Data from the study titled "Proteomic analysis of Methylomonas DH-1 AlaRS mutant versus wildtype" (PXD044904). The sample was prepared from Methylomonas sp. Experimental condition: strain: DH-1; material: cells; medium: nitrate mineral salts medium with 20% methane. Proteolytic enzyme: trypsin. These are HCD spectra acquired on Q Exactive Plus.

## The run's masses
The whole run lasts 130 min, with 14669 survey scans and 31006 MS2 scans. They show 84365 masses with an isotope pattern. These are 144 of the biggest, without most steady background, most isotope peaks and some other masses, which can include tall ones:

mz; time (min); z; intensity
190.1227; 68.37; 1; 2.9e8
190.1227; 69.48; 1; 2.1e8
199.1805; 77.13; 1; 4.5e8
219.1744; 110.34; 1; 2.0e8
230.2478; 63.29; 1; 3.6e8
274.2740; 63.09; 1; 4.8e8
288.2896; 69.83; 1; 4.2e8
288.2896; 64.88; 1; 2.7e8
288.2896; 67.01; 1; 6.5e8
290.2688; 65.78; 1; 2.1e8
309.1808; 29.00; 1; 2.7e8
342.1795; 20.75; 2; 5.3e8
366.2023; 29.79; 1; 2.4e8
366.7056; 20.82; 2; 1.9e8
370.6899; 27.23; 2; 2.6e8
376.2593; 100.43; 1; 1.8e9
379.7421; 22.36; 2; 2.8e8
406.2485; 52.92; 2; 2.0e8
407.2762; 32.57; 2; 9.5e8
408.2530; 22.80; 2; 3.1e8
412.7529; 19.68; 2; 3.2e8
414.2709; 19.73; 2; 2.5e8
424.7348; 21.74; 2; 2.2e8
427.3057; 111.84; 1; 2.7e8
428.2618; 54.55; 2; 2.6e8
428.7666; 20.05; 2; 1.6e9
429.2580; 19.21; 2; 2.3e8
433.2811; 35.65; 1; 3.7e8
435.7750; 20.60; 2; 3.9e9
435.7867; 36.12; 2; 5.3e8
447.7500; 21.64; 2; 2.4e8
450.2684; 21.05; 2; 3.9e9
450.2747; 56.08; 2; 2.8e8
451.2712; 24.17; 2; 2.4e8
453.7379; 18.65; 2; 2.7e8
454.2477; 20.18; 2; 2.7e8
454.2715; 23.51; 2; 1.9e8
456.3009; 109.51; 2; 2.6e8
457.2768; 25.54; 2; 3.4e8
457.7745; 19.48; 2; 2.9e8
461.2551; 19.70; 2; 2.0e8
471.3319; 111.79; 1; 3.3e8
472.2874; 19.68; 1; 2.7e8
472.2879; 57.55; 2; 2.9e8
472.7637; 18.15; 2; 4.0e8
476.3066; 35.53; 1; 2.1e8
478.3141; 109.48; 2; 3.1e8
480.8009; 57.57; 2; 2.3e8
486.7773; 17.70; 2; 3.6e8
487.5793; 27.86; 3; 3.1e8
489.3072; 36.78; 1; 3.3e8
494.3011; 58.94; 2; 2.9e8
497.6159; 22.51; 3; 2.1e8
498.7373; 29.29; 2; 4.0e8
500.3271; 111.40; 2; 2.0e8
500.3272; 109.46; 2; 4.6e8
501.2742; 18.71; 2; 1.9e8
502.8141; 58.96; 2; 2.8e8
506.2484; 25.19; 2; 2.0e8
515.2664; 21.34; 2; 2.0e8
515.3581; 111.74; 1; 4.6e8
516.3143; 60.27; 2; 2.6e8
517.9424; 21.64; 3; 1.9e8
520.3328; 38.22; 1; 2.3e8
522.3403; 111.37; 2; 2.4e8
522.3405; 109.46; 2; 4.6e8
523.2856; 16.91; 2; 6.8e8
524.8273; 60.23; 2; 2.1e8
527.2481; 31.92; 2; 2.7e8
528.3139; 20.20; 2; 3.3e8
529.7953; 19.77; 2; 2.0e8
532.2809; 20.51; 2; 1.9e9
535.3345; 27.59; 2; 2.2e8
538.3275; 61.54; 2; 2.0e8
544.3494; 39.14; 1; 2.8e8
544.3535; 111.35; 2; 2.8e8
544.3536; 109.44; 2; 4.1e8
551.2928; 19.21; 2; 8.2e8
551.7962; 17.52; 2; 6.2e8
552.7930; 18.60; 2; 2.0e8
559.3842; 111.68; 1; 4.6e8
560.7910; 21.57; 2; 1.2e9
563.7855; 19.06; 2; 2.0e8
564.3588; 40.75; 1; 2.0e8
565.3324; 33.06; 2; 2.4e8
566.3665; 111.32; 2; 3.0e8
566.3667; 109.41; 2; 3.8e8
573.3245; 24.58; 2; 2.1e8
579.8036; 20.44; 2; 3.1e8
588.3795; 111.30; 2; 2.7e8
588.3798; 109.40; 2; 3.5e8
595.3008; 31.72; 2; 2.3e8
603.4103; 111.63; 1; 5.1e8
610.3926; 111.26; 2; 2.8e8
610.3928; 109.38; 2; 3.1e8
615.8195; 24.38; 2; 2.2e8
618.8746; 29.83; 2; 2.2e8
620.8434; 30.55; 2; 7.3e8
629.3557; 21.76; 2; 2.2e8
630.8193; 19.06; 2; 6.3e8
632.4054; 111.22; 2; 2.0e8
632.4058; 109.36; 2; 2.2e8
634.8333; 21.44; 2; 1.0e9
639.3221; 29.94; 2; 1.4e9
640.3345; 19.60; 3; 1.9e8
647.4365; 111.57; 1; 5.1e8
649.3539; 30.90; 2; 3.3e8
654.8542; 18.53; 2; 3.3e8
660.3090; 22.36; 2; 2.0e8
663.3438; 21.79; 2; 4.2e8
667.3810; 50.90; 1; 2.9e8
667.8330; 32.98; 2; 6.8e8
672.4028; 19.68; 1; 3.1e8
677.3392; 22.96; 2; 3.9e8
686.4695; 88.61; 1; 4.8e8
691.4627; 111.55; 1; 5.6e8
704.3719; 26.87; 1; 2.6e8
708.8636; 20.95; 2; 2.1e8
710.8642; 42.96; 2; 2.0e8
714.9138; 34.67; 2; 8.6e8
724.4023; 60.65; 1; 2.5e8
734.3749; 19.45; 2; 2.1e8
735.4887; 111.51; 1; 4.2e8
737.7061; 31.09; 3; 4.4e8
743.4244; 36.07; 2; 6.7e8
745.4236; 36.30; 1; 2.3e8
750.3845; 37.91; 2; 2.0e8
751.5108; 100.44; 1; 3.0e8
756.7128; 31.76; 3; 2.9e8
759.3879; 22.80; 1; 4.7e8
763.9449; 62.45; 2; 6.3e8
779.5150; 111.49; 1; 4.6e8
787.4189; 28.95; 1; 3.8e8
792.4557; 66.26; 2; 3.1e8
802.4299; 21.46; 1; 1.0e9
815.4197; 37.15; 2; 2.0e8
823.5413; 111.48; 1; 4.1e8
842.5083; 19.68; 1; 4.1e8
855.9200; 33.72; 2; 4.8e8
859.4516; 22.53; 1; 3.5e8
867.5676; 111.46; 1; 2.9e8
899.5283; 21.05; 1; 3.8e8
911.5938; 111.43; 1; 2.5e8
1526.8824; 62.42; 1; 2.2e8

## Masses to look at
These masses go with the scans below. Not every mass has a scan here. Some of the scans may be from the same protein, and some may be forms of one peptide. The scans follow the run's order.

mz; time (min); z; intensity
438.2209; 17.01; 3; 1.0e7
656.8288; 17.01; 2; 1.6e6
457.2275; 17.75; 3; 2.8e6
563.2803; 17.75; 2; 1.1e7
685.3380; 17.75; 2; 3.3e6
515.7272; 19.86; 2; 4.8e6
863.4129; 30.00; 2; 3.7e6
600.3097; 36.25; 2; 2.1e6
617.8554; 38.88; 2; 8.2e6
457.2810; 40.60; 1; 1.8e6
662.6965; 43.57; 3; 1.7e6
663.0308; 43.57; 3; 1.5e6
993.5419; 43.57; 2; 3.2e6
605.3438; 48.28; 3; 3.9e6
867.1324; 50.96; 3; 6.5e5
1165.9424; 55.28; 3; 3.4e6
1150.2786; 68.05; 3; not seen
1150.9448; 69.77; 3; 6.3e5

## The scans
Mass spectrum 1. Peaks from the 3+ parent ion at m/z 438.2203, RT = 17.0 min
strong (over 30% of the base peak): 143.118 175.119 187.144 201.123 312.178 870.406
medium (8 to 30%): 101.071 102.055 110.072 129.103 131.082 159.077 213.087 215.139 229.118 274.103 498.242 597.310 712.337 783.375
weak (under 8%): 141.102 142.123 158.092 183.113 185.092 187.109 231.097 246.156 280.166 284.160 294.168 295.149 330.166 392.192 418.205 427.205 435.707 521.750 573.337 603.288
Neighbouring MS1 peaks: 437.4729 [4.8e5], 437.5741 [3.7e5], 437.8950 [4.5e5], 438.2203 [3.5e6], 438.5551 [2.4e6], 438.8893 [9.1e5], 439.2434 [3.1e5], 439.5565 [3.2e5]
Possible identities: {"VETISADVADHR": "almost certain, 99%"}
Protein: Lipopolysaccharide biosynthesis protein (A1356_22295, A0A177NEA4, Methylomonas koyamae)
Ion assignments:
102.06: immonium E
110.07: immonium H
131.08: int(SA-CO)
158.09: y1-NH3+
159.08: int(SA)
175.12: y1+
187.14: int(TI-CO)
201.12: a2+
213.09: int(ET-H2O)
215.14: int(TI)
229.12: b2+
231.10: int(ET)
274.10: int(SAD)
294.17: y2-H2O+
295.15: y2-NH3+
312.18: y2+
330.17: b3+
392.19: y7++
427.21: y3+
435.71: y8++
498.24: y4+
597.31: y5+
712.34: y6+
783.38: y7+
870.41: y8+

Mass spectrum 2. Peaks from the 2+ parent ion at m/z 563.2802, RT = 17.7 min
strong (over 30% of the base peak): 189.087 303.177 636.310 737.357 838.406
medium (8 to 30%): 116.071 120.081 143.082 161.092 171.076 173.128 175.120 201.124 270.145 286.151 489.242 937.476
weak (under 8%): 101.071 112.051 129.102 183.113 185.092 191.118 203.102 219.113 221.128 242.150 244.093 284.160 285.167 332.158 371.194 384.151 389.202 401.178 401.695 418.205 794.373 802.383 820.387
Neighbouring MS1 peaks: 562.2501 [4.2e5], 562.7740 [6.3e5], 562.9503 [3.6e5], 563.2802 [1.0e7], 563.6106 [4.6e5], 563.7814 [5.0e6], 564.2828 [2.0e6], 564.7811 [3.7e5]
Possible identities: {"STVTTFADQR": "almost certain, 99%"}
Protein: Lipopolysaccharide biosynthesis protein (A1356_22295, A0A177NEA4, Methylomonas koyamae)
Ion assignments:
101.07: immonium Q
120.08: immonium F
161.09: a2+
171.08: b2-H2O+
173.13: int(TV-CO)
175.12: y1+
183.11: int(TV-H2O)
185.09: int(TT-H2O)
189.09: b2+
191.12: int(FA-CO)
201.12: int(TV)
203.10: int(TT)
219.11: int(FA)
244.09: int(DQ)
270.15: b3-H2O+
285.17: y2-H2O+
286.15: y2-NH3+
303.18: y2+
371.19: b4-H2O+
389.20: b4+
401.18: y3-NH3+
418.21: y3+
489.24: y4+
636.31: y5+
737.36: y6+
838.41: y7+
937.48: y8+

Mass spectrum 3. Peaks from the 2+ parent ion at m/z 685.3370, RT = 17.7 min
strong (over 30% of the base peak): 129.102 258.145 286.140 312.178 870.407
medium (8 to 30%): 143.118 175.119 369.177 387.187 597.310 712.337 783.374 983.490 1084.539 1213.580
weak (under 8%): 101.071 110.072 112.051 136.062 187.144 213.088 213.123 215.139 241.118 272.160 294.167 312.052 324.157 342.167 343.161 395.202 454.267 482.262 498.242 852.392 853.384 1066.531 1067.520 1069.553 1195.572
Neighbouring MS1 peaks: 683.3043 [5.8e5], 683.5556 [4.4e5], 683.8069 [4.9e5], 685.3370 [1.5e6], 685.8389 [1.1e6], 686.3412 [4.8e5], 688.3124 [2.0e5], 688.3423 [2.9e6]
Against scan 1, the neutral mass is about 57.02 Da heavier. Shared peaks include scan 1's y1+, y2+, y4+, y5+, y6+, y7+ and y8+. Shifted by that mass: that scan's b2+ to 286.14, b3+ to 387.19.
Possible identities: {"(cam)-VETISADVADHR": "highly likely, 85%"}
Protein: Lipopolysaccharide biosynthesis protein (A1356_22295, A0A177NEA4, Methylomonas koyamae)
Ion assignments:
110.07: immonium H
129.10: a1+
175.12: y1+
187.14: int(TI-CO)
215.14: int(TI)
258.15: a2+
272.16: int(ISA)
286.14: b2+
294.17: y2-H2O+
312.18: y2+
369.18: b3-H2O+
387.19: b3+
482.26: b4-H2O+
498.24: y4+
597.31: y5+
712.34: y6+
783.37: y7+
852.39: y8-H2O+
853.38: y8-NH3+
870.41: y8+
983.49: y9+
1066.53: y10-H2O+
1067.52: y10-NH3+
1084.54: y10+
1213.58: y11+

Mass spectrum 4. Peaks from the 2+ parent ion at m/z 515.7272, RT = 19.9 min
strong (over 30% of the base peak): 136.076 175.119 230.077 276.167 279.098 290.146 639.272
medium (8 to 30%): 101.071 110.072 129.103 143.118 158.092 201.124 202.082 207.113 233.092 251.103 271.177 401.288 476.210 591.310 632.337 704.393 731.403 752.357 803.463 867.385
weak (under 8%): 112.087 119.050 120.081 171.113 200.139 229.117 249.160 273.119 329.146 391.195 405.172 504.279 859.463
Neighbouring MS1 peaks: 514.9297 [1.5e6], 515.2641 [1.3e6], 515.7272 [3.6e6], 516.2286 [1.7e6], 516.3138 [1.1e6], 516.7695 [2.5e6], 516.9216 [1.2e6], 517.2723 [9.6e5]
Possible identities: {"YDLYADDR": "almost certain, 99%"}
Protein: Lipopolysaccharide biosynthesis protein (A1356_22295, A0A177NEA4, Methylomonas koyamae)
Ion assignments:
112.09: immonium R-NH3
136.08: immonium Y
158.09: y1-NH3+
175.12: y1+
201.12: int(DL-CO)
229.12: int(DL)
251.10: a2+
273.12: y2-NH3+
279.10: b2+
290.15: y2+
405.17: y3+
476.21: y4+
639.27: y5+
752.36: y6+
867.39: y7+

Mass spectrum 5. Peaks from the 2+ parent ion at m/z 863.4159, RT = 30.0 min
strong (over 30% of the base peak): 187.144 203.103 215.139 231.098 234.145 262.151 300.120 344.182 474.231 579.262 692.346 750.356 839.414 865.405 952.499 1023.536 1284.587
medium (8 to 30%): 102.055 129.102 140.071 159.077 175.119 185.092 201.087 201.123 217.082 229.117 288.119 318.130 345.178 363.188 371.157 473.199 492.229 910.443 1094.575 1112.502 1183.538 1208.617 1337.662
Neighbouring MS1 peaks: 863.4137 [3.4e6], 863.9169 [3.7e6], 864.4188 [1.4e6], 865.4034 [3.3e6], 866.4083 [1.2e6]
Possible identities: {"TESAENAALFLSEESK": "almost certain, 99%"}
Protein: Lipopolysaccharide biosynthesis protein (A1356_22295, A0A177NEA4, Methylomonas koyamae)
Ion assignments:
102.06: immonium E
129.10: y1-H2O+
159.08: int(SA)
201.09: int(AE)
201.12: int(LS)
203.10: a2+
217.08: int(ES)
231.10: b2+
234.15: y2+
288.12: int(ESA)
300.12: b3-H2O+
318.13: b3+
345.18: y3-H2O+
363.19: y3+
371.16: b4-H2O+
492.23: y4+
579.26: y5+
692.35: y6+
839.41: y7+
952.50: y8+
1023.54: y9+
1094.58: y10+
1208.62: y11+
1337.66: y12+

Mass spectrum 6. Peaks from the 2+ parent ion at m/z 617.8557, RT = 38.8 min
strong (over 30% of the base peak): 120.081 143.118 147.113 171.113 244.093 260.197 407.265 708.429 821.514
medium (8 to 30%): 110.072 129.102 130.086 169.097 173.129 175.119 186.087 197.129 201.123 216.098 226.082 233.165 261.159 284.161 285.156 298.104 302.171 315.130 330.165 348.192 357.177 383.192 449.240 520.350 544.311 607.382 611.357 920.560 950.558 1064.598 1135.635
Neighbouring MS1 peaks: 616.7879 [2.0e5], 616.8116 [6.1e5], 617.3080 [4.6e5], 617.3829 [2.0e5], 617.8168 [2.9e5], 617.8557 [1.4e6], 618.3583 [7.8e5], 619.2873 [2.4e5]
Possible identities: {"VANELTSLFLK": "almost certain, 99%"}
Protein: Lipopolysaccharide biosynthesis protein (A1356_22295, A0A177NEA4, Methylomonas koyamae)
Ion assignments:
120.08: immonium F
129.10: y1-H2O+
130.09: y1-NH3+
143.12: a2+
147.11: y1+
171.11: b2+
173.13: int(SL-CO)
186.09: int(AN)
201.12: int(SL)
216.10: int(NE-CO)
226.08: int(NE-H2O)
233.17: int(LF-CO)
244.09: int(NE)
260.20: y2+
261.16: int(LF)
284.16: int(LTS-H2O)
285.16: b3+
302.17: int(LTS)
315.13: int(ANE)
348.19: int(SLF)
357.18: int(NEL)
407.27: y3+
449.24: int(TSLF)
520.35: y4+
607.38: y5+
708.43: y6+
821.51: y7+
950.56: y8+
1064.60: y9+
1135.64: y10+

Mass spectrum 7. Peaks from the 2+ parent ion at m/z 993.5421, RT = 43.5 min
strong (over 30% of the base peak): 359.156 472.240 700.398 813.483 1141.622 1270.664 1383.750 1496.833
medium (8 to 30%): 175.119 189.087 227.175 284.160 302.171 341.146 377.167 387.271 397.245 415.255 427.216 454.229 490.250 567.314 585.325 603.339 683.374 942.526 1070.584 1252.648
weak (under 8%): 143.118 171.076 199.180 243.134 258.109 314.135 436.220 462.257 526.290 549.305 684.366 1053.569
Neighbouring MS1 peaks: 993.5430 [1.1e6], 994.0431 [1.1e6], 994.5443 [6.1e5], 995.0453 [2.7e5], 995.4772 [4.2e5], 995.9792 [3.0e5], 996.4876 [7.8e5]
Possible identities: {"STSTILIEAQEIPSELVR": "almost certain, 99%"}
Protein: Lipopolysaccharide biosynthesis protein (A1356_22295, A0A177NEA4, Methylomonas koyamae)
Ion assignments:
171.08: b2-H2O+
175.12: y1+
189.09: b2+
199.18: int(IL-CO)
227.18: int(IL)
243.13: int(IE)
258.11: b3-H2O+
284.16: int(STI-H2O)
302.17: int(STI)
314.14: int(PSE)
359.16: b4-H2O+
377.17: b4+
387.27: y3+
415.26: int(STIL)
427.22: int(EIPS)
462.26: a5+
472.24: b5-H2O+
490.25: b5+
526.29: int(PSELV)
585.33: b6-H2O+
603.34: b6+
683.37: y6-NH3+
700.40: y6+
813.48: y7+
942.53: y8+
1070.58: y9+
1141.62: y10+
1252.65: y11-H2O+
1270.66: y11+
1496.83: y13+

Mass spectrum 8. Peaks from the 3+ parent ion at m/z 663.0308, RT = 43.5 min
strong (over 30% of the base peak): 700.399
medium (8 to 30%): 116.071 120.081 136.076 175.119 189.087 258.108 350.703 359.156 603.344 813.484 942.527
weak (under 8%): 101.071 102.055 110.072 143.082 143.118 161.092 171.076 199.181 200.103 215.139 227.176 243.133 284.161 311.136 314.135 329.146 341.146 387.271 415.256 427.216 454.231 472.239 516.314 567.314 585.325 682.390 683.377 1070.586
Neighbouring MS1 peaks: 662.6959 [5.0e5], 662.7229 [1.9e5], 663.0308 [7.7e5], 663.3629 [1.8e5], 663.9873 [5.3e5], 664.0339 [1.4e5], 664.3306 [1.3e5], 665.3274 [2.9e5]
Possible identities: {"STSTILIEAQEIPSELVR via the M+1 peak": "almost certain, 99%"}
Protein: Lipopolysaccharide biosynthesis protein (A1356_22295, A0A177NEA4, Methylomonas koyamae)
Ion assignments:
101.07: immonium Q
102.06: immonium E
161.09: a2+
171.08: b2-H2O+
175.12: y1+
189.09: b2+
199.18: int(IL-CO)
200.10: int(AQ)
215.14: int(TI)
227.18: int(IL)
243.13: int(IE)
258.11: b3-H2O+
311.14: int(EAQ-H2O)
314.14: int(PSE)
329.15: int(EAQ)
350.70: y6++
359.16: b4-H2O+
387.27: y3+
415.26: int(STIL)
427.22: int(EIPS)
472.24: b5-H2O+
516.31: y4+
585.33: b6-H2O+
682.39: y6-H2O+
683.38: y6-NH3+
700.40: y6+
813.48: y7+
942.53: y8+
1070.59: y9+

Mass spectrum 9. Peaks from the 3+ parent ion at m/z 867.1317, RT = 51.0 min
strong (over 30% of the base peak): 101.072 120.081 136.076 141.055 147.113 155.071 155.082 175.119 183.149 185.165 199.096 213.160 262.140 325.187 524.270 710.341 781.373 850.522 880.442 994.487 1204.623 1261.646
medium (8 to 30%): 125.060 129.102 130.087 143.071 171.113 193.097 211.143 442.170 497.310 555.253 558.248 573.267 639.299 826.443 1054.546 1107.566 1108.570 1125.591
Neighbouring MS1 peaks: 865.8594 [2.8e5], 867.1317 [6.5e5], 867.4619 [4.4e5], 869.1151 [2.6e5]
Possible identities: {"IVQGVNNTLDAVIGPLNVAADYVDK via the M+1 peak": "almost certain, 99%"}
Protein: Chemotaxis protein (A1507_03415, A0A177MZX9, Methylomonas koyamae)
Ion assignments:
101.07: immonium Q
129.10: y1-H2O+
130.09: y1-NH3+
136.08: immonium Y
147.11: y1+
155.08: int(GP)
171.11: int(AV)
183.15: int(PL-CO)
185.17: a2+
211.14: int(PL)
213.16: b2+
262.14: y2+
325.19: int(PLN)
497.31: b5+
524.27: y4+
639.30: y5+
710.34: y6+
781.37: y7+
826.44: b8+
880.44: y8+
994.49: y9+
1054.55: b10+
1107.57: y10+
1108.57: b11-NH3+
1125.59: b11+
1204.62: y11+
1261.65: y12+

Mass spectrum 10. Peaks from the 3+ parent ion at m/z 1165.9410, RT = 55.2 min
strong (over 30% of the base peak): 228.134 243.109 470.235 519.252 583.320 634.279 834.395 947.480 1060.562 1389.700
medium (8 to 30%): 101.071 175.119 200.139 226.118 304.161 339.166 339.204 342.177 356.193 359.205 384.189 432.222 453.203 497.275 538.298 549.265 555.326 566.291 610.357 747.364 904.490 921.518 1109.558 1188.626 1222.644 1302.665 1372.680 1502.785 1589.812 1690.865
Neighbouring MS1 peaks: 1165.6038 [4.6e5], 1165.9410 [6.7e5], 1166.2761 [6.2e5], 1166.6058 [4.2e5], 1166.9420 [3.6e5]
Possible identities: {"NLNQLPQISALNQQELTSLSNQLLSLDSQER via the M+1 peak": "highly likely, 95%"}
Protein: Lipopolysaccharide biosynthesis protein (A1356_22295, A0A177NEA4, Methylomonas koyamae)
Ion assignments:
101.07: immonium Q
175.12: y1+
200.14: a2+
226.12: int(PQ)
228.13: b2+
243.11: int(NQ)
304.16: y2+
339.20: int(QLP)
342.18: b3+
356.19: int(LNQ)
432.22: y3+
470.24: b4+
497.28: int(PQISA)
519.25: y4+
555.33: a5+
566.29: b5-NH3+
583.32: b5+
610.36: int(PQISAL)
634.28: y5+
747.36: y6+
834.40: y7+
904.49: b8-NH3+
921.52: b8+
947.48: y8+
1060.56: y9+
1188.63: y10+
1302.67: y11+
1372.68: y12-NH3+
1389.70: y12+
1502.79: y13+
1589.81: y14+
1690.87: y15+

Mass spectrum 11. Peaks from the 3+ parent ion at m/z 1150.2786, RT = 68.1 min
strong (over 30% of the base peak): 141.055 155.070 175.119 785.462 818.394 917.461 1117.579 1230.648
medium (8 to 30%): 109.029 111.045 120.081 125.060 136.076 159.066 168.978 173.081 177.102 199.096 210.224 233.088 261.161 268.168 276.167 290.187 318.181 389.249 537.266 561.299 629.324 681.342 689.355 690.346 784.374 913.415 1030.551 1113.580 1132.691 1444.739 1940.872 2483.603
Possible identities: {"IVQGVNDTLDGVIGPLNEAVDVLSLVEQGDLTR": "highly likely, 90%"}
Protein: Chemotaxis protein (A1507_03415, A0A177MZX9, Methylomonas koyamae)
Ion assignments:
175.12: y1+
276.17: y2+
389.25: y3+
561.30: y5+
689.36: y6+
818.39: y7+
917.46: y8+
1030.55: y9+
1117.58: y10+
1230.65: y11+
1444.74: y13+

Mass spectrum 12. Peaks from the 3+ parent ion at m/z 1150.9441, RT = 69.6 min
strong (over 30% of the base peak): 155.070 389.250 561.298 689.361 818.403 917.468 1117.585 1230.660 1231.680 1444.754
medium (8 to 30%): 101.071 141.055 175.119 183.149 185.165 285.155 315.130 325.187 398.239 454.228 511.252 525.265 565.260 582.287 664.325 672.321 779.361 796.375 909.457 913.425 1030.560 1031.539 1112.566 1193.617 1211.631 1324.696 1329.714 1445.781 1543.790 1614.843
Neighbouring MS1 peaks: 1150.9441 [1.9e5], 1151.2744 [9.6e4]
Possible identities: {"IVQGVNDTLDGVIGPLNEAVDVLSLVEQGDLTR via the M+2 peak": "highly likely, 95%"}
Protein: Chemotaxis protein (A1507_03415, A0A177MZX9, Methylomonas koyamae)
Ion assignments:
101.07: immonium Q
175.12: y1+
185.17: a2+
285.16: int(VQG)
315.13: int(NEA)
325.19: int(PLN)
389.25: y3+
398.24: b4+
454.23: int(PLNE)
525.27: int(PLNEA)
561.30: y5+
672.32: y6-NH3+
689.36: y6+
818.40: y7+
917.47: y8+
1030.56: y9+
1112.57: b11+
1117.59: y10+
1193.62: b12-H2O+
1211.63: b12+
1230.66: y11+
1324.70: b13+
1329.71: y12+
1444.75: y13+
1614.84: y15+

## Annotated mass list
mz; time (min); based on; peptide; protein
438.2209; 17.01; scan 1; VETISADVADHR; Lipopolysaccharide biosynthesis protein (A0A177NEA4)
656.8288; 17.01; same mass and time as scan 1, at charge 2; VETISADVADHR; Lipopolysaccharide biosynthesis protein (A0A177NEA4)
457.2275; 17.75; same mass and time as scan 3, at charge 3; (cam)-VETISADVADHR; Lipopolysaccharide biosynthesis protein (A0A177NEA4)
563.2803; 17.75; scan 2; STVTTFADQR; Lipopolysaccharide biosynthesis protein (A0A177NEA4)
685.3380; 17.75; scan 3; (cam)-VETISADVADHR; Lipopolysaccharide biosynthesis protein (A0A177NEA4)
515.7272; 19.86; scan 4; YDLYADDR; Lipopolysaccharide biosynthesis protein (A0A177NEA4)
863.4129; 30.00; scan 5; TESAENAALFLSEESK; Lipopolysaccharide biosynthesis protein (A0A177NEA4)
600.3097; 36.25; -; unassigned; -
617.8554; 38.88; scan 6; VANELTSLFLK; Lipopolysaccharide biosynthesis protein (A0A177NEA4)
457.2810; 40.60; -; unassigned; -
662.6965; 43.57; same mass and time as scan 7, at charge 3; STSTILIEAQEIPSELVR; Lipopolysaccharide biosynthesis protein (A0A177NEA4)
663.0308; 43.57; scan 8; STSTILIEAQEIPSELVR via the M+1 peak; Lipopolysaccharide biosynthesis protein (A0A177NEA4)
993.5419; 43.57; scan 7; STSTILIEAQEIPSELVR; Lipopolysaccharide biosynthesis protein (A0A177NEA4)
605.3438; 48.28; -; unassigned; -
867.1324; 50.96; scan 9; IVQGVNNTLDAVIGPLNVAADYVDK via the M+1 peak; Chemotaxis protein (A0A177MZX9)
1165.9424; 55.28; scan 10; NLNQLPQISALNQQELTSLSNQLLSLDSQER via the M+1 peak; Lipopolysaccharide biosynthesis protein (A0A177NEA4)
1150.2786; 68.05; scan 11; IVQGVNDTLDGVIGPLNEAVDVLSLVEQGDLTR; Chemotaxis protein (A0A177MZX9)
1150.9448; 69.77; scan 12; IVQGVNDTLDGVIGPLNEAVDVLSLVEQGDLTR via the M+2 peak; Chemotaxis protein (A0A177MZX9)

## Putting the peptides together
- Scans 1, 2, 3, 4, 5, 6, 7, 8 and 10: 7 peptides of Lipopolysaccharide biosynthesis protein (A1356_22295, A0A177NEA4, Methylomonas koyamae). These scans cover residues 46-73, 94-101, 119-130, 156-166, 173-188 and 208-238 of its 581 residues.
- Scans 9, 11 and 12: 2 peptides of Chemotaxis protein (A1507_03415, A0A177MZX9, Methylomonas koyamae). These scans cover residues 833-857 and 924-956 of its 1230 residues.